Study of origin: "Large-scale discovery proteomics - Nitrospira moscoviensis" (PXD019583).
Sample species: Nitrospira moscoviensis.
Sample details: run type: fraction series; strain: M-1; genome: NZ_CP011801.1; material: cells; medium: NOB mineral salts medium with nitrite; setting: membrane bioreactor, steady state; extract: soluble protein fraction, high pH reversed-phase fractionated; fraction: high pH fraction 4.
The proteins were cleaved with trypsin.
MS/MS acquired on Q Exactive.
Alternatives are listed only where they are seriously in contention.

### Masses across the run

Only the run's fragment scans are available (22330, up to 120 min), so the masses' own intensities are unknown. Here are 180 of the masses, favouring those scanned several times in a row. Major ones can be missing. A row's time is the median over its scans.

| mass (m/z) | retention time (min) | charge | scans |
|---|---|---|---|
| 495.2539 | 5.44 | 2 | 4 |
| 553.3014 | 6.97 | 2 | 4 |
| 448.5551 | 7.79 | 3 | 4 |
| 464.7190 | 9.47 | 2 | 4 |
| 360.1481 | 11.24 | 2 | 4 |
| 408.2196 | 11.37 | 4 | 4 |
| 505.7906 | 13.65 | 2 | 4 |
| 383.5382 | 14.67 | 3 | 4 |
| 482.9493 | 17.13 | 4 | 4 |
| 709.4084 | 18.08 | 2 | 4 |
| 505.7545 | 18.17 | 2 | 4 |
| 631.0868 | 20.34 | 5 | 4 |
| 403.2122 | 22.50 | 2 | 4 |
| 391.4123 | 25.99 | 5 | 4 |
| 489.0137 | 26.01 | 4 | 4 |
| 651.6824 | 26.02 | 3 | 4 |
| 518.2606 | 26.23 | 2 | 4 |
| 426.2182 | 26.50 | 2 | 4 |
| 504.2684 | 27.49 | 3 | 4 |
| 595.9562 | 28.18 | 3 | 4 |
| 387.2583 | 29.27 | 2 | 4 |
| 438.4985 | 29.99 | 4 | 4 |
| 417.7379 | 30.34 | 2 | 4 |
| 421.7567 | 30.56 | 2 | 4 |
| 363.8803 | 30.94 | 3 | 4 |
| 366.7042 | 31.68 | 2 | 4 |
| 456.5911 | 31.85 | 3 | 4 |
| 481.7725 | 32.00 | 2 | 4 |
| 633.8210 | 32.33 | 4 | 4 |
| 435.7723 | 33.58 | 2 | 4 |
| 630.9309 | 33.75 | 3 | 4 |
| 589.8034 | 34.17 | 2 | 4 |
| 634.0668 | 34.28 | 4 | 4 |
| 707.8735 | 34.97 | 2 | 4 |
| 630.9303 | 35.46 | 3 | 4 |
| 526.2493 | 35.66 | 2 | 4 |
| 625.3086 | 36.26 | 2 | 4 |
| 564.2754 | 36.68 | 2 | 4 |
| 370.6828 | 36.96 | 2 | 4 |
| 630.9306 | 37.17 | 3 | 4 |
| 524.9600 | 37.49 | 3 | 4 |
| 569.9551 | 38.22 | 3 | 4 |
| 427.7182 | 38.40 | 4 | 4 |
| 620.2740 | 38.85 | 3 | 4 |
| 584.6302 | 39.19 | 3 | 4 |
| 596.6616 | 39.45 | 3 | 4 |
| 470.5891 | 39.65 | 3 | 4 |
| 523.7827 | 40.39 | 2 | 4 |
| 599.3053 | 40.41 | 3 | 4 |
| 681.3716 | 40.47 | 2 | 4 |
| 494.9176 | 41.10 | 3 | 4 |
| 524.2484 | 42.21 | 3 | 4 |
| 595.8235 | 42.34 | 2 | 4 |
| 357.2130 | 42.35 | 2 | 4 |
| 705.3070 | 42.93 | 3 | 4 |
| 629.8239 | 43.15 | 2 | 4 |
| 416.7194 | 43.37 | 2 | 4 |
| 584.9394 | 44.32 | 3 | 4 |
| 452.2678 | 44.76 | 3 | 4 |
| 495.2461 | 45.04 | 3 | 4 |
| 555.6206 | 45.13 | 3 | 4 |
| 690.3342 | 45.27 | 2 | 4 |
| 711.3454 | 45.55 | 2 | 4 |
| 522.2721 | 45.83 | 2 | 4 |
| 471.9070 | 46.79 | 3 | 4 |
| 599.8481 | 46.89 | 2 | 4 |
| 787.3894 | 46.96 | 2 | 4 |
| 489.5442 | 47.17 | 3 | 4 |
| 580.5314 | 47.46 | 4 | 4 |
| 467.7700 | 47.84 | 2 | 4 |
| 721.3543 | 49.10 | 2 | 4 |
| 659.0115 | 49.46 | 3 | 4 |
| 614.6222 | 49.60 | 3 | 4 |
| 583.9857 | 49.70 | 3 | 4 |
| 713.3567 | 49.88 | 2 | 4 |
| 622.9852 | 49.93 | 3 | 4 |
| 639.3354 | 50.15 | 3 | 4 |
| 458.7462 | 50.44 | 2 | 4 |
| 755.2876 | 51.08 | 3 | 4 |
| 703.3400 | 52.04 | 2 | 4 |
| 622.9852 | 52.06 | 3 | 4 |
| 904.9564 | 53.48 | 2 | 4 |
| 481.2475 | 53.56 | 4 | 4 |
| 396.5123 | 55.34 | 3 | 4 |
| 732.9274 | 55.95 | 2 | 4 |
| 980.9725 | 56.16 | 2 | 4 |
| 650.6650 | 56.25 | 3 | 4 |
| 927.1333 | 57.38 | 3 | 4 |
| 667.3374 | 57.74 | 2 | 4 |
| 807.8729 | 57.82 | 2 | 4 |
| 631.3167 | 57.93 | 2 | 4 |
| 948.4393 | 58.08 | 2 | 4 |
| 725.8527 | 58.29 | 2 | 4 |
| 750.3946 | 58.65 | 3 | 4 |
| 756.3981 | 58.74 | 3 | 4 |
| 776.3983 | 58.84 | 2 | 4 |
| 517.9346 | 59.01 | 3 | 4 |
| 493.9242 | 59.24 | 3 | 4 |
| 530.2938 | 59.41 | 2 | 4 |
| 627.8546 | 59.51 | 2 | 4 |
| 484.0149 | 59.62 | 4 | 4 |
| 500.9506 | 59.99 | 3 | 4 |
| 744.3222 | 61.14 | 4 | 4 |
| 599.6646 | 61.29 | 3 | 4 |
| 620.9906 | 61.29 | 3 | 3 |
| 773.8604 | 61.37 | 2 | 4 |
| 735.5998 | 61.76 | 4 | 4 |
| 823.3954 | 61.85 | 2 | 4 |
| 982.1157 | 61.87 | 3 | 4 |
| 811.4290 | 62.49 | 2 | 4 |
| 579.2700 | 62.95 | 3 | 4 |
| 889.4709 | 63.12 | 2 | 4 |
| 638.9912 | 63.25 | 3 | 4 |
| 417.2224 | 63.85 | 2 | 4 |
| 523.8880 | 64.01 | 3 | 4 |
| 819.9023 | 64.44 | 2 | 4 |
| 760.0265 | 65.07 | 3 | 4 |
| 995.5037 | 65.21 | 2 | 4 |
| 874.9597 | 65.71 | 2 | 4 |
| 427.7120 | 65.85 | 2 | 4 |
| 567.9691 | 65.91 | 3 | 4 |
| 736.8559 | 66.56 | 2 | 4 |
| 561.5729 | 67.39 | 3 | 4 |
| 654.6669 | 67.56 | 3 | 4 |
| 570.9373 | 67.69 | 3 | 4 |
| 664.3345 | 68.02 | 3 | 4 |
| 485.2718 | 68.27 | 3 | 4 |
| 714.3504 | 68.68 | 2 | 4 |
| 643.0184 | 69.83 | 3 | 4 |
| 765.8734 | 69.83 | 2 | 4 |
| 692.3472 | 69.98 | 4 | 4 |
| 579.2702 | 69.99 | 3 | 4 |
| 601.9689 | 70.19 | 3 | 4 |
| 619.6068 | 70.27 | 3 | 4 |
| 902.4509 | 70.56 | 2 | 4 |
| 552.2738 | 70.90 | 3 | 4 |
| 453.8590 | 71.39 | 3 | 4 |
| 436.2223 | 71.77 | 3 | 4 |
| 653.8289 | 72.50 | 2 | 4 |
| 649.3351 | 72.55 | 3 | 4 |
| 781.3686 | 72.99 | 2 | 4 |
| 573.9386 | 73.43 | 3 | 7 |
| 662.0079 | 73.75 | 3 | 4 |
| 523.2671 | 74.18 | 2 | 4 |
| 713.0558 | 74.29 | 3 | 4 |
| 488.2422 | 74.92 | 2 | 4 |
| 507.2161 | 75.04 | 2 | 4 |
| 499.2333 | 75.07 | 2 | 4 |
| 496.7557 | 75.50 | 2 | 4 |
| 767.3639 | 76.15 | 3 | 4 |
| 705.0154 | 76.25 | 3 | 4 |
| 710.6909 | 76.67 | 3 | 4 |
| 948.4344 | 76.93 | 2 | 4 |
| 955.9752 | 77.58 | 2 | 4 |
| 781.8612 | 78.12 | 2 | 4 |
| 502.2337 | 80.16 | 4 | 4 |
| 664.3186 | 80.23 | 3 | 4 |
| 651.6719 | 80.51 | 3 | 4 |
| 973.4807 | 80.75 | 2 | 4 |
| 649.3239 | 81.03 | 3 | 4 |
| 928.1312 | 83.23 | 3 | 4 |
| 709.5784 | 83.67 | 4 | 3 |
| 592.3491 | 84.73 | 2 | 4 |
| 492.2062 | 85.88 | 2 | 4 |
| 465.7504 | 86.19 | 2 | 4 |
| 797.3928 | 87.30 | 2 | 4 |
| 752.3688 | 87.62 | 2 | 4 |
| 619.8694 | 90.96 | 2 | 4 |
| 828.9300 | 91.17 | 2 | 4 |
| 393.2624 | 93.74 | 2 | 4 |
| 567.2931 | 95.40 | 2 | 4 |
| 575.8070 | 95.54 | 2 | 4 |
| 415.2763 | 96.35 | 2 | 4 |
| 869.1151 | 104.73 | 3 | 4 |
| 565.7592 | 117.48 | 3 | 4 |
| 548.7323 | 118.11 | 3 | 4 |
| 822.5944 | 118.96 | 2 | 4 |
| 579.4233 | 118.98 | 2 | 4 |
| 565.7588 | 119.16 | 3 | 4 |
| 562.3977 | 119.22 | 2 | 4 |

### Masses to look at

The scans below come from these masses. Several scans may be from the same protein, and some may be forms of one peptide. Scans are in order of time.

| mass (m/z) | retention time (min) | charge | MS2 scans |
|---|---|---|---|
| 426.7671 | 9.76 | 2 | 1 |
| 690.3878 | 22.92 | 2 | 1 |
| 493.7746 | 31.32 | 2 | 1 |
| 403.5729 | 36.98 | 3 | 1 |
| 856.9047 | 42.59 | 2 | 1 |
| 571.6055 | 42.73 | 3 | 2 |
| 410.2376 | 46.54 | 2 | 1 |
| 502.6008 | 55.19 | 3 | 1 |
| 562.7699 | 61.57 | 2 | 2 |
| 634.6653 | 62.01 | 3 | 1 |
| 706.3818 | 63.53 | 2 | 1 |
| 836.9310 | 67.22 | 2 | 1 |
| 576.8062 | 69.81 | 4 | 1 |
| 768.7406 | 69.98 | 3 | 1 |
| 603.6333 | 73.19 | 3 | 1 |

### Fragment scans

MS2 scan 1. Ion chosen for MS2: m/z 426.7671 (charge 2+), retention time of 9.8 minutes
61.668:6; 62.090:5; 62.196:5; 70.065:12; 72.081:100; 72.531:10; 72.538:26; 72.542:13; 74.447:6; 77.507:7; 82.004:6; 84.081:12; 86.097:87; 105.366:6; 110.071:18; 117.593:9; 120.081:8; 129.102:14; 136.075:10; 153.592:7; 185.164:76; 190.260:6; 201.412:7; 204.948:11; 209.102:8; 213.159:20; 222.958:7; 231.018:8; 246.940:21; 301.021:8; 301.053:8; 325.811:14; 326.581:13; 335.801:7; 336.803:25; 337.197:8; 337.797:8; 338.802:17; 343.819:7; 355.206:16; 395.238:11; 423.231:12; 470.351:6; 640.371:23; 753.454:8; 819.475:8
Peaks accounted for:
  355.206 y3+ +HAK
  640.371 y6+ +ATI
  753.454 y7+ +L
  213.159 b2+ +VL
  129.102 y1-H2O+
  337.197 y3-H2O+
  185.164 a2+
  209.102 internal HA
  72.081 Imm-V
  84.081 Imm-K-NH3
  86.097 Imm-L/I
  110.071 Imm-H
Possible sequences:
1. VLATIHAK: 0.90
From: Putative CRISPR-associated protein Cas8a1/Csx13 (NITMOv2_1505, A0A0K2GAE4)

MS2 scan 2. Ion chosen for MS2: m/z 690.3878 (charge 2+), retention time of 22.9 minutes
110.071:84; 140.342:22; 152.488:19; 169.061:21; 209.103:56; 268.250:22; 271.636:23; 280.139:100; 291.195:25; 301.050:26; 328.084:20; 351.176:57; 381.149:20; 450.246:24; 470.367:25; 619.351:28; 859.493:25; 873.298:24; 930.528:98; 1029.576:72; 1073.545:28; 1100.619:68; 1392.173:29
Peaks accounted for:
  859.493 y8+
  930.528 y9+ +A
  619.351 y12++ +HAV
  280.139 b3+ +AAH
  351.176 b4+ +A
  450.246 b5+ +V
  209.103 internal AH
  110.071 Imm-H
Possible sequences:
1. AAHAVAAQTTVLAR: 0.90
From: L,D-TPase catalytic domain-containing protein (NITMOv2_0278, A0A0K2G7X8)

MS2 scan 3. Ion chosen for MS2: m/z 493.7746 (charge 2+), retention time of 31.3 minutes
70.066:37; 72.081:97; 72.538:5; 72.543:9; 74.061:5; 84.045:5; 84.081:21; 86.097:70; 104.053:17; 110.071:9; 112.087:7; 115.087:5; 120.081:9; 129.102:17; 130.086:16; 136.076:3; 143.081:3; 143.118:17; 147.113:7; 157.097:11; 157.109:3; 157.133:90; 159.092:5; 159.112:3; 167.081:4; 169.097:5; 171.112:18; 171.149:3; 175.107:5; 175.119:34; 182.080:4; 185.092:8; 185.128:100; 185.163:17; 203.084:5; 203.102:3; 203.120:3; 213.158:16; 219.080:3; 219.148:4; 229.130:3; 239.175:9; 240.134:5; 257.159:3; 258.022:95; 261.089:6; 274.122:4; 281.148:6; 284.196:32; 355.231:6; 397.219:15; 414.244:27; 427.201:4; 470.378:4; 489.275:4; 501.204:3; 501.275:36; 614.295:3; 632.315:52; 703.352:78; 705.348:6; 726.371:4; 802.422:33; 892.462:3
Peaks accounted for:
  175.119 y1+ +R
  414.244 y4+ +PAA
  501.275 y5+ +S
  632.315 y6+ +M
  703.352 y7+ +A
  802.422 y8+ +V
  185.128 b2+ +AL
  284.196 b3+ +V
  355.231 b4+ +A
  157.109 y1-H2O+
  229.130 y2-NH3+
  397.219 y4-NH3+
  157.133 a2+
  115.087 internal AA-CO
  143.081 internal AA
  143.118 internal VA-CO
  157.097 internal SP-CO
  167.081 internal SP-H2O
  169.097 internal PA
  171.112 internal VA
  185.092 internal SP
  185.163 internal LV-CO
  203.084 internal AM
  213.158 internal LV
  219.080 internal MS
  240.134 internal PAA
  70.066 Imm-P
  72.081 Imm-V
  86.097 Imm-L/I
  104.053 Imm-M
  112.087 Imm-R-NH3
Possible sequences:
1. ALVAMSPAAR: 0.99
From: Small ribosomal subunit protein uS9 (rpsI, A0A0K2GB35)

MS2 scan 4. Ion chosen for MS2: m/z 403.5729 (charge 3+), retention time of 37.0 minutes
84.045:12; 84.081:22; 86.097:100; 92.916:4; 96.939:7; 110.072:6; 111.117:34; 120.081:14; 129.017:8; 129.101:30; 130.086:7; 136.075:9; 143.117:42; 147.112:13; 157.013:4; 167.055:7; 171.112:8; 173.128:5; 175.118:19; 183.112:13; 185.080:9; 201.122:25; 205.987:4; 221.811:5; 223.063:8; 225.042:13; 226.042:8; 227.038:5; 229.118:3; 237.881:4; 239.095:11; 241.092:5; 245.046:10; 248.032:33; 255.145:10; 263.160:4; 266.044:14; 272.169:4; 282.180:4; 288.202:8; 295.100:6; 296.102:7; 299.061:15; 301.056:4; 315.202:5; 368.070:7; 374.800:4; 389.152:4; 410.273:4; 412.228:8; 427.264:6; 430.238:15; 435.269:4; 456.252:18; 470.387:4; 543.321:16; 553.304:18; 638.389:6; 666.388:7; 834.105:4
Peaks accounted for:
  175.118 y1+ +R
  272.169 y2+ +P
  430.238 y4+ +GT
  543.321 y5+ +L
  456.252 b4+
  553.304 b5+ +P
  666.388 b6+ +I
  255.145 y2-NH3+
  412.228 y4-H2O+
  263.160 y5-H2O++
  638.389 y6-H2O+
  86.097 Imm-L/I
Possible sequences:
1. ARLDPILGTPR: 0.99
From: Nucleotidyl transferase AbiEii/AbiGii toxin family protein (NITMOv2_3122, A0A0K2GEZ1)

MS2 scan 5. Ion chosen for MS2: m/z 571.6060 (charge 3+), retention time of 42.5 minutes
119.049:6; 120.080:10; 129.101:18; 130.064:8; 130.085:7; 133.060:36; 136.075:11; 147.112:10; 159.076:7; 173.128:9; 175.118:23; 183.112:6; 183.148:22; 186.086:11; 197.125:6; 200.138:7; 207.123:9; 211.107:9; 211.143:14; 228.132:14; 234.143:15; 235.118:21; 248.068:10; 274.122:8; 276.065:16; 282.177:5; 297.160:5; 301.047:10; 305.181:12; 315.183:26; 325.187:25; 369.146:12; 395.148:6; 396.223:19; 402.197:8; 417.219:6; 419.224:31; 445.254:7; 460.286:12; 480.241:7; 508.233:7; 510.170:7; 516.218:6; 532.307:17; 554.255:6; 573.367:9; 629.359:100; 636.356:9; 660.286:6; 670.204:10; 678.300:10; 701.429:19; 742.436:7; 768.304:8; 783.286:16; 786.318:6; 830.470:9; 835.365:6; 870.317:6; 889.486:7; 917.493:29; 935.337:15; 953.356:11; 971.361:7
Peaks accounted for:
  147.112 y1+ +K
  234.143 y2+ +S
  305.181 y3+ +A
  419.224 y4+ +N
  532.307 y5+ +I
  629.359 y6+ +P
  315.183 y6++
  742.436 y7+ +I
  276.065 b2+ +DC(+57.02)
  510.170 b4+ +PH
  670.204 b5+ +C(+57.02)
  783.286 b6+ +L
  870.317 b7+ +S
  971.361 b8+ +T
  129.101 y1-H2O+
  130.085 y1-NH3+
  402.197 y4-NH3+
  953.356 b8-H2O+
  248.068 a2+
  325.187 internal PIN
  395.148 internal C(+57.02)PH
  396.223 internal PINA
  508.233 internal PHC(+57.02)L
Possible sequences:
1. DC(+57.02)PHC(+57.02)LSTIPINASK: 0.99
From: Large-conductance mechanosensitive channel (mscL, A0A0K2G702)

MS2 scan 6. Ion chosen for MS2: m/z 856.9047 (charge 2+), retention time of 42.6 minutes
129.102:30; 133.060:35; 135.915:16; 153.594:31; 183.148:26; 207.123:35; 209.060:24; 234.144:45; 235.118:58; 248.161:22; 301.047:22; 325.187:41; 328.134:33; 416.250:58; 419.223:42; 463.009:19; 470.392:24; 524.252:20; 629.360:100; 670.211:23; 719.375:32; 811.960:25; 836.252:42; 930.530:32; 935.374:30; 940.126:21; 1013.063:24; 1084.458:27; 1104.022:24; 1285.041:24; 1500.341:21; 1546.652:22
Same neutral mass as scan 5, at another charge and at about the same time. The peaks in common include that scan's b5+, y2+, y4+ and y6+.
Peaks accounted for:
  234.144 y2+ +SK
  419.223 y4+ +NA
  629.360 y6+ +PI
  930.530 y9+ +STI
  719.375 y13++
  670.211 b5+
  1084.458 b9+
  129.102 y1-H2O+
  325.187 internal PIN
Possible sequences:
1. DC(+57.02)PHC(+57.02)LSTIPINASK: 0.90
From: Large-conductance mechanosensitive channel (mscL, A0A0K2G702)

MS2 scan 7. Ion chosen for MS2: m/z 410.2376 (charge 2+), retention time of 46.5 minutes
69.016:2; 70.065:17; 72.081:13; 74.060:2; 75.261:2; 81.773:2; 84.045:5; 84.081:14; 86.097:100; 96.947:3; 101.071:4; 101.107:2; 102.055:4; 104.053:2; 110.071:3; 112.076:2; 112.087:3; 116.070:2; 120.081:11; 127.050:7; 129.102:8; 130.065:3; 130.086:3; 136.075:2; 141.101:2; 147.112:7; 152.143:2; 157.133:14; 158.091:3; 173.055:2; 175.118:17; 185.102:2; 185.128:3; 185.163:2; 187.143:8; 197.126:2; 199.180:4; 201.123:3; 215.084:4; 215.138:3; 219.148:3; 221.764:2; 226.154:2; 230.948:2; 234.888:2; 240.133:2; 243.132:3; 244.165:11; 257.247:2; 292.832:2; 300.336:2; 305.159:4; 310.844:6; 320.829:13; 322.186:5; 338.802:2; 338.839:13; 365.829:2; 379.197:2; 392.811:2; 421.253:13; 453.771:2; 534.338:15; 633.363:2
Peaks accounted for:
  175.118 y1+ +R
  322.186 y2+ +F
  421.253 y3+ +V
  534.338 y4+ +I
  173.055 b2+ +GD
  158.091 y1-NH3+
  305.159 y2-NH3+
  72.081 Imm-V
  86.097 Imm-L/I
  112.087 Imm-R-NH3
  120.081 Imm-F
Possible sequences:
1. GDIIVFR: 0.98
From: Signal peptidase I (lepB, A0A0K2GFH6)

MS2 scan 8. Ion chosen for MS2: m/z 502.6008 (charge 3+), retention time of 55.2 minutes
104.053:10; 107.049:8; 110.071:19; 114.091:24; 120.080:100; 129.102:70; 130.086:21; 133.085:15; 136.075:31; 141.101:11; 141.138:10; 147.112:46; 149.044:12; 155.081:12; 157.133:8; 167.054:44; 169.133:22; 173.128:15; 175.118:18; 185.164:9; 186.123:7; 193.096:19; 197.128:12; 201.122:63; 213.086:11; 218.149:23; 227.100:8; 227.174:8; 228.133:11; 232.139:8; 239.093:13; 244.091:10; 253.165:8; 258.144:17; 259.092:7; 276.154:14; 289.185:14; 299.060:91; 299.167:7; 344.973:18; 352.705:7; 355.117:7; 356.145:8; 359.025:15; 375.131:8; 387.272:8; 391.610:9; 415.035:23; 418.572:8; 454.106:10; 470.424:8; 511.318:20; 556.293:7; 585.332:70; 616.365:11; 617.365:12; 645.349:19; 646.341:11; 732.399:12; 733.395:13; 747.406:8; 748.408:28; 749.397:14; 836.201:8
Peaks accounted for:
  147.112 y1+ +K
  218.149 y2+ +A
  289.185 y3+ +A
  645.349 y6+ +ENL
  585.332 b5+
  732.399 b6+ +F
  129.102 y1-H2O+
  130.086 y1-NH3+
  201.122 y2-NH3+
  253.165 b2-NH3+
  120.080 Imm-F
Possible sequences:
1. IRVTDFEENLAAK: 0.99
From: Nucleotidyl transferase AbiEii/AbiGii toxin family protein (NITMOv2_3122, A0A0K2GEZ1)

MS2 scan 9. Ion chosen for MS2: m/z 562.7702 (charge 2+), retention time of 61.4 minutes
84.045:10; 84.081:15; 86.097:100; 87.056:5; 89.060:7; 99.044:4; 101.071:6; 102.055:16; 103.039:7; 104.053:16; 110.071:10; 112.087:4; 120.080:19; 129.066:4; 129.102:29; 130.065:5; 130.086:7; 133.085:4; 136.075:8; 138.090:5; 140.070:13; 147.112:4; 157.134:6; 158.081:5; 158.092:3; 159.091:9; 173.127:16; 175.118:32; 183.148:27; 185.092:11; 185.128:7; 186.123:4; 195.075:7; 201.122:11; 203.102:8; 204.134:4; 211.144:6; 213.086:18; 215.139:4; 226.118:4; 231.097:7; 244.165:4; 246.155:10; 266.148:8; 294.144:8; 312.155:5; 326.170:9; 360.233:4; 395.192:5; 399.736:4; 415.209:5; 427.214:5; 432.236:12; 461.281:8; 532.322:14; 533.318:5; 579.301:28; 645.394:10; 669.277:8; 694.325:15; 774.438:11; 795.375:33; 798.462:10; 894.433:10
Peaks accounted for:
  175.118 y1+ +R
  246.155 y2+ +A
  432.236 y3+ +W
  579.301 y4+ +F
  694.325 y5+ +D
  795.375 y6+ +T
  231.097 b2+ +ET
  158.092 y1-NH3+
  415.209 y3-NH3+
  213.086 b2-H2O+
  312.155 b3-H2O+
  102.055 a1+
  203.102 a2+
  84.045 Imm-E-H2O
  112.087 Imm-R-NH3
  120.080 Imm-F
  159.091 Imm-W
Possible sequences:
1. ETVTDFWAR: 0.99
From: Putative CRISPR-associated protein Cas8a1/Csx13 (NITMOv2_1505, A0A0K2GAE4)

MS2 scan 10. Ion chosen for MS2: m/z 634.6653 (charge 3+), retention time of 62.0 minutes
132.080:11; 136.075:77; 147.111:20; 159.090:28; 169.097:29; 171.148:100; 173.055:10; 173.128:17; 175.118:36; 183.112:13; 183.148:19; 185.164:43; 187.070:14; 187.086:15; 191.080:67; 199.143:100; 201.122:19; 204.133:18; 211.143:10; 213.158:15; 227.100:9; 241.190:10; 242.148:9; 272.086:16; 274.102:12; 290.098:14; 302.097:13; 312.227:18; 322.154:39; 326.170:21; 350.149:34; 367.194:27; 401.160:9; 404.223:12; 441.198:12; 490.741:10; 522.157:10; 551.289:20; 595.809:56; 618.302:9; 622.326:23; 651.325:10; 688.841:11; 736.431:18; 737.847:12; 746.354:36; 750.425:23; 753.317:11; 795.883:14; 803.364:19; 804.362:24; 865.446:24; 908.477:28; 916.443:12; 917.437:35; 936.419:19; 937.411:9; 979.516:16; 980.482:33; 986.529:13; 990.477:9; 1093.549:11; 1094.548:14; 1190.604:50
Peaks accounted for:
  175.118 y1+ +R
  404.223 y3+ +TQ
  551.289 y4+ +F
  622.326 y5+ +A
  750.425 y6+ +K
  865.446 y7+ +D
  980.482 y8+ +D
  490.741 y8++
  1093.549 y9+ +L
  1190.604 y10+ +P
  595.809 y10++
  688.841 y12++ +GE
  746.354 y13++ +N(+0.98)
  795.883 y14++ +V
  199.143 b2+ +VV
  312.227 b3+ +L
  651.325 y11-H2O++
  737.847 y13-NH3++
  171.148 a2+
  173.055 internal N(+0.98)G
  183.148 internal PL-CO
  185.164 internal VL-CO
  187.070 internal GE
  211.143 internal PL
  213.158 internal VL
  227.100 internal EP
  302.097 internal N(+0.98)GE
  326.170 internal PLD
  441.198 internal PLDD
  1094.548 y9+ isotope
Possible sequences:
1. VVLVN(+0.98)GEPLDDKAFTQR: 0.99
From: Signal peptidase I (lepB, A0A0K2GFH6)

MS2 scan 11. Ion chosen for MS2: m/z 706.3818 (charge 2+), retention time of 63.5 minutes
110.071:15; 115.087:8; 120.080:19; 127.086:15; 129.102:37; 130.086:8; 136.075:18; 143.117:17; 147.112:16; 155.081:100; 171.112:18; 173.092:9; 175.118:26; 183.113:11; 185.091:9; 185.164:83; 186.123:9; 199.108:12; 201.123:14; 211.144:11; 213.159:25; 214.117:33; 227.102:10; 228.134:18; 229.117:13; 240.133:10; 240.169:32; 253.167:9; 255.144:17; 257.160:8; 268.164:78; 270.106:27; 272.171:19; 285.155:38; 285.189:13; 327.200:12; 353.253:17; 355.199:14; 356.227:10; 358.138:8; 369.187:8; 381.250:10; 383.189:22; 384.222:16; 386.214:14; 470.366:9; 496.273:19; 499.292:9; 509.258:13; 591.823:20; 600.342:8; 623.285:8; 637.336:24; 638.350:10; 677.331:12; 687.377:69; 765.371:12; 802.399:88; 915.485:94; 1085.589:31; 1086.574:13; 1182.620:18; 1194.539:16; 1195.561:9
Peaks accounted for:
  175.118 y1+ +R
  272.171 y2+ +P
  386.214 y3+ +N
  499.292 y4+ +I
  600.342 y5+ +T
  687.377 y6+ +S
  802.399 y7+ +D
  915.485 y8+ +I
  1085.589 y10+ +GI
  591.823 y11++ +P
  229.117 b2+ +ID
  383.189 b4+ +PG
  496.273 b5+ +I
  255.144 y2-NH3+
  369.187 y3-NH3+
  201.123 a2+
  355.199 a4+
  268.164 internal PGI
  270.106 internal DPG
  381.250 internal PGII
Possible sequences:
1. IDPGIIDSTINPR at M+1: 0.99
From: Signal peptidase I (lepB, A0A0K2GFH6)

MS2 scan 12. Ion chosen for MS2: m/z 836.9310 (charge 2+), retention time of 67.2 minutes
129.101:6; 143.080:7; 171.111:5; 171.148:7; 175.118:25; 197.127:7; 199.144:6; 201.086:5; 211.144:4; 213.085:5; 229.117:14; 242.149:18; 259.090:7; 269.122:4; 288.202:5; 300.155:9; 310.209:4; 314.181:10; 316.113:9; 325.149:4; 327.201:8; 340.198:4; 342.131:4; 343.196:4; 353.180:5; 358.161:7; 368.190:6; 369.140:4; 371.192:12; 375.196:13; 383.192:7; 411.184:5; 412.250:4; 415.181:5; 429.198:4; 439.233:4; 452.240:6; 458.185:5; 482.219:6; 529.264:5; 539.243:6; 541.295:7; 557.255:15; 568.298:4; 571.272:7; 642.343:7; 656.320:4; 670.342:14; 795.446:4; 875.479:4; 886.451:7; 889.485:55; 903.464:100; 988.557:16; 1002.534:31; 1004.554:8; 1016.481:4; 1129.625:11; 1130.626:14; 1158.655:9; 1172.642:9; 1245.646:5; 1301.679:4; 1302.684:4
Peaks accounted for:
  175.118 y1+ +R
  988.557 y8+
  1302.684 y12+
  242.149 b2+ +LQ
  371.192 b3+ +E
  557.255 b5+ +EG
  353.180 b3-H2O+
  482.219 b4-H2O+
  539.243 b5-H2O+
  343.196 a3+
  529.264 a5+
Possible sequences:
1. LQEEGGATVSRLQER: 0.90
From: L,D-TPase catalytic domain-containing protein (NITMOv2_0278, A0A0K2G7X8)

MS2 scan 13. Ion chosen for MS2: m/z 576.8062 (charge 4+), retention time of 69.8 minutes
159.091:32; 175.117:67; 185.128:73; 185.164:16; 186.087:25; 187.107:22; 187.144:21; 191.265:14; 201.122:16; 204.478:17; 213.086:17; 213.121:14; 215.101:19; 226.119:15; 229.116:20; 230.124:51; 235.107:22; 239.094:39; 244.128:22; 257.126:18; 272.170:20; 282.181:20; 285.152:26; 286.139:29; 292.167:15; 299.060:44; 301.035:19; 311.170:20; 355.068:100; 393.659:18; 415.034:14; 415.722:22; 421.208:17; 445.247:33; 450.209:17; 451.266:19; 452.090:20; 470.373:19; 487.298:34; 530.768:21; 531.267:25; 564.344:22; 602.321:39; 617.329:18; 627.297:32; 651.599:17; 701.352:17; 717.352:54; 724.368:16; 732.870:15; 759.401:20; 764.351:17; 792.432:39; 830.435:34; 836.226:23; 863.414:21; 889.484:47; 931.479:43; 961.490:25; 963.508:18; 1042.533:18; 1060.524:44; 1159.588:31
Peaks accounted for:
  175.117 y1+ +R
  272.170 y2+ +P
  487.298 y4+ +KS
  602.321 y5+ +D
  717.352 y6+ +D
  830.435 y7+ +L
  415.722 y7++
  931.479 y8+ +T
  311.170 y8+++
  1060.524 y9+ +E
  530.768 y9++
  1159.588 y10+ +V
  185.128 b2+ +AI
  1042.533 y9-H2O+
  531.267 y9++ isotope
Possible sequences:
1. AIVDFDKGTVVVETLDDKSPR: 0.99
From: Membrane-bound lytic murein transglycosylase C (mltC, A0A0K2GB66)

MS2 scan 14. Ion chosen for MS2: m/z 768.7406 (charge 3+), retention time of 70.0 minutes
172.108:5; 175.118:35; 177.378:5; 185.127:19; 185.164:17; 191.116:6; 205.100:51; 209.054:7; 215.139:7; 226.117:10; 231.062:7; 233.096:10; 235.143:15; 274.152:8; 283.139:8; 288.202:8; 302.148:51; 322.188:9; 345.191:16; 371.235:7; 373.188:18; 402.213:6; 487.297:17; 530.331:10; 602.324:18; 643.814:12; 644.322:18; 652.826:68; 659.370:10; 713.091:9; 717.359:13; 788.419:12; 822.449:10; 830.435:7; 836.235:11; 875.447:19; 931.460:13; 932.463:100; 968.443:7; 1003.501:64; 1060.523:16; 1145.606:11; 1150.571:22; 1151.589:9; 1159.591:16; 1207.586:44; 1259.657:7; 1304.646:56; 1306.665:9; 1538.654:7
The same neutral mass as scan 13, at another charge and at about the same time. The peaks in common include that scan's b2+, y1+, y4+, y5+, y7+, y9+ and y10+.
Peaks accounted for:
  175.118 y1+ +R
  487.297 y4+ +KSP
  602.324 y5+ +D
  830.435 y7+ +LD
  1060.523 y9+ +ET
  1159.591 y10+ +V
  822.449 y15++
  185.127 b2+ +AI
  1145.606 b11+
Possible sequences:
1. AIVDFDKGTVVVETLDDKSPR: 0.90
From: Membrane-bound lytic murein transglycosylase C (mltC, A0A0K2GB66)
Probably mixed in: TMPGFAGSEEELLR (2+, m/z 768.87): b2+ 233.096, y2+ 288.202, y4+ 530.331, y5+ 659.370, y7+ 875.447, y8+ 932.463, y9+ 1003.501, y10+ 1150.571, y11+ 1207.586, y12+ 1304.646

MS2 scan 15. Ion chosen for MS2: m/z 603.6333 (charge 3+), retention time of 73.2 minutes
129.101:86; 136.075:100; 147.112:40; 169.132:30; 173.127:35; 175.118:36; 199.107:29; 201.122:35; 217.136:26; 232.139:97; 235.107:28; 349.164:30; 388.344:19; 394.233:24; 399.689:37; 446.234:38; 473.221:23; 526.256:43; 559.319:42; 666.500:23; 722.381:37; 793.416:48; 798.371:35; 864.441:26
Peaks accounted for:
  175.118 y1+ +R
  232.139 y2+ +G
  446.234 y4+ +VD
  559.319 y5+ +L
  722.381 y6+ +Y
  793.416 y7+ +A
  199.107 b2+ +TP
  798.371 b7+
  399.689 b7++
  473.221 b8++ +F
  235.107 internal AY
  136.075 Imm-Y
Possible sequences:
1. TPDRAEQFAAYLVDGR: 0.99
From: Membrane-bound lytic murein transglycosylase C (mltC, A0A0K2GB66)

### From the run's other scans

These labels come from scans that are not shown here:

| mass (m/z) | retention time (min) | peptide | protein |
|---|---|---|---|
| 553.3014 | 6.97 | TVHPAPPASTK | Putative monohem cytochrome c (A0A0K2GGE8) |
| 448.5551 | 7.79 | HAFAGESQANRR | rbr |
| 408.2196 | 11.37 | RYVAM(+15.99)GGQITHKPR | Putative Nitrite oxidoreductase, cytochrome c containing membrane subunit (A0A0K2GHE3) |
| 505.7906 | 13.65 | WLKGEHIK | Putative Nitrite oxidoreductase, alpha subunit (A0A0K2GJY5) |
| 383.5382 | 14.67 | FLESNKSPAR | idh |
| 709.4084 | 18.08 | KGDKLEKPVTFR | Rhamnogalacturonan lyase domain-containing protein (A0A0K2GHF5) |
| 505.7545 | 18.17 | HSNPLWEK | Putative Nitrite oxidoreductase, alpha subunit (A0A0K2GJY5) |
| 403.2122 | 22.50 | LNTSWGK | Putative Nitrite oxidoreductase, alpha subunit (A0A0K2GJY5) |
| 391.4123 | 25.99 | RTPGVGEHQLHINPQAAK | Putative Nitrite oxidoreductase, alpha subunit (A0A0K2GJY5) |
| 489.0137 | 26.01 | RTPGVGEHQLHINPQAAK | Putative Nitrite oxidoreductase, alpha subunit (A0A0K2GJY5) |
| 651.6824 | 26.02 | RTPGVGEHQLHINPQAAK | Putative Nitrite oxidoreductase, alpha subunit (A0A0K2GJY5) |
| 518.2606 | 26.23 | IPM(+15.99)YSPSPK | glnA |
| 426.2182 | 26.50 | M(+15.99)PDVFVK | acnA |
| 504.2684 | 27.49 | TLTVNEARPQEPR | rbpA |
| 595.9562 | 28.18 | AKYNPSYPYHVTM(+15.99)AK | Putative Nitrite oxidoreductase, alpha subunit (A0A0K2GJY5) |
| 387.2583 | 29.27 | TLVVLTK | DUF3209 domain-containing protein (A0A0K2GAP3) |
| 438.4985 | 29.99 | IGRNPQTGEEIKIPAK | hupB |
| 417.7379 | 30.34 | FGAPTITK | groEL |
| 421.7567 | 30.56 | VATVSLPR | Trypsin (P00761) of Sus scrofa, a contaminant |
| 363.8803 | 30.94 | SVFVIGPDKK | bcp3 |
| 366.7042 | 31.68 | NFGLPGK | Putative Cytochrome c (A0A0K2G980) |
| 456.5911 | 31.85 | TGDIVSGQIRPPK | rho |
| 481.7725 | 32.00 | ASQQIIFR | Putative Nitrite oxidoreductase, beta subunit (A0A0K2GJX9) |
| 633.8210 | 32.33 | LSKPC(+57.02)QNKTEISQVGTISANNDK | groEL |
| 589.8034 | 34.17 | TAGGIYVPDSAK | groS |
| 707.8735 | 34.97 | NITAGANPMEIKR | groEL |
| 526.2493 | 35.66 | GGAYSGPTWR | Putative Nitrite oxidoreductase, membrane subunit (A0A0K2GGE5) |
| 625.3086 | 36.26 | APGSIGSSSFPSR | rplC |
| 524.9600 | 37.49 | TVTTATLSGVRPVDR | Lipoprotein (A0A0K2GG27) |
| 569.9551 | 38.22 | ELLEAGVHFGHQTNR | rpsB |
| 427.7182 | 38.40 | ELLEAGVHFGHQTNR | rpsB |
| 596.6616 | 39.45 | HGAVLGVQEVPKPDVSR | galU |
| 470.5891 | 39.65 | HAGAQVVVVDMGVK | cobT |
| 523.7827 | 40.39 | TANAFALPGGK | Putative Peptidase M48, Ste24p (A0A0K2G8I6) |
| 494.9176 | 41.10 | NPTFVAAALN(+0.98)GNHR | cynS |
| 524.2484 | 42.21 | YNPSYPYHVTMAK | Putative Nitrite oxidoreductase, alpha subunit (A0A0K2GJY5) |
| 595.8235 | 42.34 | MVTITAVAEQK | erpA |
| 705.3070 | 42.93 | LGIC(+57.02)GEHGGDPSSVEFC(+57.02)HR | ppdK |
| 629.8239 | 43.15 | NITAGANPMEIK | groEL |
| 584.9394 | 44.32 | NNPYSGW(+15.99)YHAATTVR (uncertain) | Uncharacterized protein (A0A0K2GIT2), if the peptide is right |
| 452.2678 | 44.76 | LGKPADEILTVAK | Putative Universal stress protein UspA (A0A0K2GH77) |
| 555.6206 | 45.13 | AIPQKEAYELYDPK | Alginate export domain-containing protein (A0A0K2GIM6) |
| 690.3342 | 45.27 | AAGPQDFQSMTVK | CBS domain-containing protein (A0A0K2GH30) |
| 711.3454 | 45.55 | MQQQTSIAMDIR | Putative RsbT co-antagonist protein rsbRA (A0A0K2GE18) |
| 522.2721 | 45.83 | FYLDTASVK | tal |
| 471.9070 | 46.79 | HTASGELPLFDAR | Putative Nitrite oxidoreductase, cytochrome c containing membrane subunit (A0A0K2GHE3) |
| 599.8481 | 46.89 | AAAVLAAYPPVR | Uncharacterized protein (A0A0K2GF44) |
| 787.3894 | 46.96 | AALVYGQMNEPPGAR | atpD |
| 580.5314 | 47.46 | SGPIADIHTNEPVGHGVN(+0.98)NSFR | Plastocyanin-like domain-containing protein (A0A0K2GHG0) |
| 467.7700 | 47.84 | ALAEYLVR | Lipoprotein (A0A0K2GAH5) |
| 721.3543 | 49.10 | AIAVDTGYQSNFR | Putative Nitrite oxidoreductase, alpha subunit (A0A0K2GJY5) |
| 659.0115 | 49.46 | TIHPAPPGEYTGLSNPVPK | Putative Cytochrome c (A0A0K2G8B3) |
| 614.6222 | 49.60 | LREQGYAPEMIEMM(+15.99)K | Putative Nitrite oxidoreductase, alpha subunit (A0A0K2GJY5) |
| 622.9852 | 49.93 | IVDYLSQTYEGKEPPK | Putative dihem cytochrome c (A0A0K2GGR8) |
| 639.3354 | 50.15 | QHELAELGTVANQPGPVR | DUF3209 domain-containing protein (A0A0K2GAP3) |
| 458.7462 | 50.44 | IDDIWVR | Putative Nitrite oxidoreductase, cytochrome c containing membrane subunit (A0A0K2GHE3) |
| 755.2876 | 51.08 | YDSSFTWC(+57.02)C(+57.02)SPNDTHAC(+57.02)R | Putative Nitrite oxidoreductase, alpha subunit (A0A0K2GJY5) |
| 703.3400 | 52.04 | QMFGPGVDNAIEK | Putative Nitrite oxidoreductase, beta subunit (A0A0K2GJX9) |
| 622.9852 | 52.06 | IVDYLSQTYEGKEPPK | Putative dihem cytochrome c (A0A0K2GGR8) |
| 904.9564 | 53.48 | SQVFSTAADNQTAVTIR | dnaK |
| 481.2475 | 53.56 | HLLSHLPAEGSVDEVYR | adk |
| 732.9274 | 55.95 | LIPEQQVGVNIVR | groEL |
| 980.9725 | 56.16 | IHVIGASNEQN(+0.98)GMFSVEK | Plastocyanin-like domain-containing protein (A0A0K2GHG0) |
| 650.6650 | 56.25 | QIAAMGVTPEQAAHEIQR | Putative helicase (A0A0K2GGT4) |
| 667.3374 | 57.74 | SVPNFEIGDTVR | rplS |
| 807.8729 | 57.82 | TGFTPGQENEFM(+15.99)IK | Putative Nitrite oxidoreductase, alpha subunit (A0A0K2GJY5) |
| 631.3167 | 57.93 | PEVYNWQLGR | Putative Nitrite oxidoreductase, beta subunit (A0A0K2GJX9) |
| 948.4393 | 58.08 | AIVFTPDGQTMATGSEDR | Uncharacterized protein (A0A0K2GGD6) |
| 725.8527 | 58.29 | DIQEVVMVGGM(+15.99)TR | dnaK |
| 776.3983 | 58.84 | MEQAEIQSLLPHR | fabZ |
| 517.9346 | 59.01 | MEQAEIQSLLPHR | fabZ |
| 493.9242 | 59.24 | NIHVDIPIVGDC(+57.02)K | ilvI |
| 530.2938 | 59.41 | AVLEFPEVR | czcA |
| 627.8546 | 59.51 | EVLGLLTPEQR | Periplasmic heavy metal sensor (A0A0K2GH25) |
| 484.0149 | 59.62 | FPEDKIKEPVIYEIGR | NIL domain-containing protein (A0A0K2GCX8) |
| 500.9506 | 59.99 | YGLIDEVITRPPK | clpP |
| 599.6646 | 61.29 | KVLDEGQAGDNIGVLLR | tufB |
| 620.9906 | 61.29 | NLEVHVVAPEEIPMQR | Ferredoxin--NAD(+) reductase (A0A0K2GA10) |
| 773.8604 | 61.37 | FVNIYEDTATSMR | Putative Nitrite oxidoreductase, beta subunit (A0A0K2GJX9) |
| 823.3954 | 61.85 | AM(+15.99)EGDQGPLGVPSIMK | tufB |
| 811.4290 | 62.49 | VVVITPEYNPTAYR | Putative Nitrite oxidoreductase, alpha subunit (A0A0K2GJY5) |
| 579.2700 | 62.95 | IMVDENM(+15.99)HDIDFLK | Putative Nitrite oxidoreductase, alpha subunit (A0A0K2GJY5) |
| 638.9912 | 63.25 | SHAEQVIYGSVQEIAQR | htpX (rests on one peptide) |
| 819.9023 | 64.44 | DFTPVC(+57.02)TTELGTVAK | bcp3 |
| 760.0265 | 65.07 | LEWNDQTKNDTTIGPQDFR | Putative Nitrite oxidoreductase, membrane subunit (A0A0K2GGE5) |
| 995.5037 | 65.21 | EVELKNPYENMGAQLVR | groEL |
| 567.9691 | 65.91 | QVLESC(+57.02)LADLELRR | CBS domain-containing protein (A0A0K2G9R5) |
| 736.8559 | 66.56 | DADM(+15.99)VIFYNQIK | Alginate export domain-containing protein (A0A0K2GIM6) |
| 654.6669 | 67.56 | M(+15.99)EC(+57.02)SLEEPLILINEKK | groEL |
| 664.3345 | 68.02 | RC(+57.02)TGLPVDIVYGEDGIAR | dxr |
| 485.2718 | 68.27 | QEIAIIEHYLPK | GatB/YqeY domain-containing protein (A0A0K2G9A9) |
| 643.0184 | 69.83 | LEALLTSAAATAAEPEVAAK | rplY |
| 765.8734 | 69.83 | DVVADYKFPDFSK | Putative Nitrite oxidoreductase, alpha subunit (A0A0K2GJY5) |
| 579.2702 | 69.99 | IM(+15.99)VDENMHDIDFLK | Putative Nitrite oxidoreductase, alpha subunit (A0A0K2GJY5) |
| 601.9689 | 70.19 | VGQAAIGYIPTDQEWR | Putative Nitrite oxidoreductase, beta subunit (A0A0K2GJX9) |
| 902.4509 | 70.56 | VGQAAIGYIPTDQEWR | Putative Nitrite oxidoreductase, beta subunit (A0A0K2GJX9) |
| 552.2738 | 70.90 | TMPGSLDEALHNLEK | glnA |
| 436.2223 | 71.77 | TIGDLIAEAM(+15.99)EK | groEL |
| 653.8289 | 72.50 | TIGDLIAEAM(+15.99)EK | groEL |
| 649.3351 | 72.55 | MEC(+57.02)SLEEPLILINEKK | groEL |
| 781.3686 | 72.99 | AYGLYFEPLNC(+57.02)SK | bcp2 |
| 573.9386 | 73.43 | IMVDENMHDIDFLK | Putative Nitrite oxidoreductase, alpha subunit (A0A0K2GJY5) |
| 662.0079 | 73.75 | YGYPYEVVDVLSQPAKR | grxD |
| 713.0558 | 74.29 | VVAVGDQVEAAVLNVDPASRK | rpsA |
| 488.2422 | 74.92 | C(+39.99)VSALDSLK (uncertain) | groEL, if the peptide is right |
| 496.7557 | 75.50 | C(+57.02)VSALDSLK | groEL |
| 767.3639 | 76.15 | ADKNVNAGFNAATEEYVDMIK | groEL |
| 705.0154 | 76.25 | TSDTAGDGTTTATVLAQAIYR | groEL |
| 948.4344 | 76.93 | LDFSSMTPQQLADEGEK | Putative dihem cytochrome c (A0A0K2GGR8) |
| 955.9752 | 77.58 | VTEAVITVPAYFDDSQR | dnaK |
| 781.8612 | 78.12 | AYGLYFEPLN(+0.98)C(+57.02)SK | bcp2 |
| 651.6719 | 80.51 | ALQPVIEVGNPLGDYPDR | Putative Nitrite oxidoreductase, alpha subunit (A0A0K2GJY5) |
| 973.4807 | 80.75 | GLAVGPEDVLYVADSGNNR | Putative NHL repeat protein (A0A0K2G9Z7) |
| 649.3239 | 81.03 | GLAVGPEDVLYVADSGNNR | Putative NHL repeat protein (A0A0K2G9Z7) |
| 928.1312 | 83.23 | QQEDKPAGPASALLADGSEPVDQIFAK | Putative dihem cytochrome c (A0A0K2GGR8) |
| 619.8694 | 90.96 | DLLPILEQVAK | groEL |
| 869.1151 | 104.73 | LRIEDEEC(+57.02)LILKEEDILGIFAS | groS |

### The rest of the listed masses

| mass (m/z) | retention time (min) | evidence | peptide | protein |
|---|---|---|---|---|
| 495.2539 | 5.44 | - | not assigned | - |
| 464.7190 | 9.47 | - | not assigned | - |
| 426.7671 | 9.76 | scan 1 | VLATIHAK | Putative CRISPR-associated protein Cas8a1/Csx13 (A0A0K2GAE4) |
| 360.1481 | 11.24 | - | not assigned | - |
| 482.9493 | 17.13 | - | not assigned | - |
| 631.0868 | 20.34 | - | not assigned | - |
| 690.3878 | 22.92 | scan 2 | AAHAVAAQTTVLAR | L,D-TPase catalytic domain-containing protein (A0A0K2G7X8) |
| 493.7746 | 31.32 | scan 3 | ALVAMSPAAR | rpsI |
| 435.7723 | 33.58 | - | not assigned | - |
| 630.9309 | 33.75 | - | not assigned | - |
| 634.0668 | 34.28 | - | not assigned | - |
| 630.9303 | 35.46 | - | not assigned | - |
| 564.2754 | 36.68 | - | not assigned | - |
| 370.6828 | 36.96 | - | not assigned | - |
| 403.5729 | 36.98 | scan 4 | ARLDPILGTPR | Nucleotidyl transferase AbiEii/AbiGii toxin family protein (A0A0K2GEZ1) |
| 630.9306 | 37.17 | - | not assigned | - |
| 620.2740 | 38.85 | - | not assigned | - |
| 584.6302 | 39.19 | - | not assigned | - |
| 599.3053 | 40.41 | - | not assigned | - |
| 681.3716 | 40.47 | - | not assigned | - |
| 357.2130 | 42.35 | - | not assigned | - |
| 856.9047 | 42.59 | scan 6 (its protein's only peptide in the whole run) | DC(+57.02)PHC(+57.02)LSTIPINASK | mscL (rests on one peptide) |
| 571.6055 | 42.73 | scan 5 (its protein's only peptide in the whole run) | DC(+57.02)PHC(+57.02)LSTIPINASK | mscL (rests on one peptide) |
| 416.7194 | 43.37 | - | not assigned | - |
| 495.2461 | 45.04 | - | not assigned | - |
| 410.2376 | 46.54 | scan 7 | GDIIVFR | lepB |
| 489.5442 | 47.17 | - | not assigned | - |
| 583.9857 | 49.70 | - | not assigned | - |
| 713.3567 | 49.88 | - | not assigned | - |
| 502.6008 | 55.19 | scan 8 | IRVTDFEENLAAK | Nucleotidyl transferase AbiEii/AbiGii toxin family protein (A0A0K2GEZ1) |
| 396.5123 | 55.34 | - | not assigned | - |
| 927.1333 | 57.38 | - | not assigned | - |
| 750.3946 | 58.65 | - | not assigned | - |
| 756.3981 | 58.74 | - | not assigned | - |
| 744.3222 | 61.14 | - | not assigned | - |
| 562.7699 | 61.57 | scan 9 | ETVTDFWAR | Putative CRISPR-associated protein Cas8a1/Csx13 (A0A0K2GAE4) |
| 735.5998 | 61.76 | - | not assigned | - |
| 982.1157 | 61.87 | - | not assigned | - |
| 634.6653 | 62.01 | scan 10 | VVLVN(+0.98)GEPLDDKAFTQR | lepB |
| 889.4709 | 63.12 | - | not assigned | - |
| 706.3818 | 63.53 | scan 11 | IDPGIIDSTINPR at M+1 | lepB |
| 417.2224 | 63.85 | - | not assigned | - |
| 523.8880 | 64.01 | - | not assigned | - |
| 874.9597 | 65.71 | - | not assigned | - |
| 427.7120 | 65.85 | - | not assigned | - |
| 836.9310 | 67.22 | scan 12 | LQEEGGATVSRLQER | L,D-TPase catalytic domain-containing protein (A0A0K2G7X8) |
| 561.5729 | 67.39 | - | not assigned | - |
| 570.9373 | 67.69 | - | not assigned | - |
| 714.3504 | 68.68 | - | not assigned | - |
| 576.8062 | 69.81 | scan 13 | AIVDFDKGTVVVETLDDKSPR | mltC |
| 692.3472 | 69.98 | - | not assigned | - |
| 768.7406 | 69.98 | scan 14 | AIVDFDKGTVVVETLDDKSPR | mltC |
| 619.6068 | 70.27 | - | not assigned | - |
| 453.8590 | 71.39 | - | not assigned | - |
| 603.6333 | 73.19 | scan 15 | TPDRAEQFAAYLVDGR | mltC |
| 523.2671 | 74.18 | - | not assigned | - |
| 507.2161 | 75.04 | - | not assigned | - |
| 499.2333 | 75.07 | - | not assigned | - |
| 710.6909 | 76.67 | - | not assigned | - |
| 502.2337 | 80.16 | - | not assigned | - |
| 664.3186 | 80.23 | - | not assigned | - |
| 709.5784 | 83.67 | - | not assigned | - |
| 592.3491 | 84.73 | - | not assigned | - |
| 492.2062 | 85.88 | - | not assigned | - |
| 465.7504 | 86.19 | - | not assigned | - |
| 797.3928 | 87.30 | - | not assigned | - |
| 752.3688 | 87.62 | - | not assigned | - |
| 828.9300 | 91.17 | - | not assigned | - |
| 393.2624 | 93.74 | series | likely an ethoxylated polymer, one of a series with steps of C2H4O | - |
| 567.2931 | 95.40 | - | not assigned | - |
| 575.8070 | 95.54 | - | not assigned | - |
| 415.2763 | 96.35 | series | likely an ethoxylated polymer, one of a series with steps of C2H4O | - |
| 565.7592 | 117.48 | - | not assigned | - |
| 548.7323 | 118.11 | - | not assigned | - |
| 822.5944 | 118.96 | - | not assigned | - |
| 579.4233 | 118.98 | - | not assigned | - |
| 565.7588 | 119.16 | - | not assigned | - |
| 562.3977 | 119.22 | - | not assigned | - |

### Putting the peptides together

- Scans 1 and 9: 2 peptides of Putative CRISPR-associated protein Cas8a1/Csx13 (NITMOv2_1505, A0A0K2GAE4). These scans cover residues 246-253 and 432-440 of its 503 residues.
- Scans 2 and 12: 2 peptides of L,D-TPase catalytic domain-containing protein (NITMOv2_0278, A0A0K2G7X8). These scans cover residues 92-106 and 174-187 of its 378 residues.
- Scans 4 and 8: 2 peptides of Nucleotidyl transferase AbiEii/AbiGii toxin family protein (NITMOv2_3122, A0A0K2GEZ1). These scans cover residues 87-97 and 213-225 of its 262 residues.
- Scans 7, 10 and 11: 3 peptides of Signal peptidase I (lepB, A0A0K2GFH6). These scans cover residues 123-129 and 156-185 of its 253 residues.
- Scans 13, 14 and 15: 2 peptides of Membrane-bound lytic murein transglycosylase C (mltC, A0A0K2GB66). These scans cover residues 116-136 and 188-203 of its 410 residues.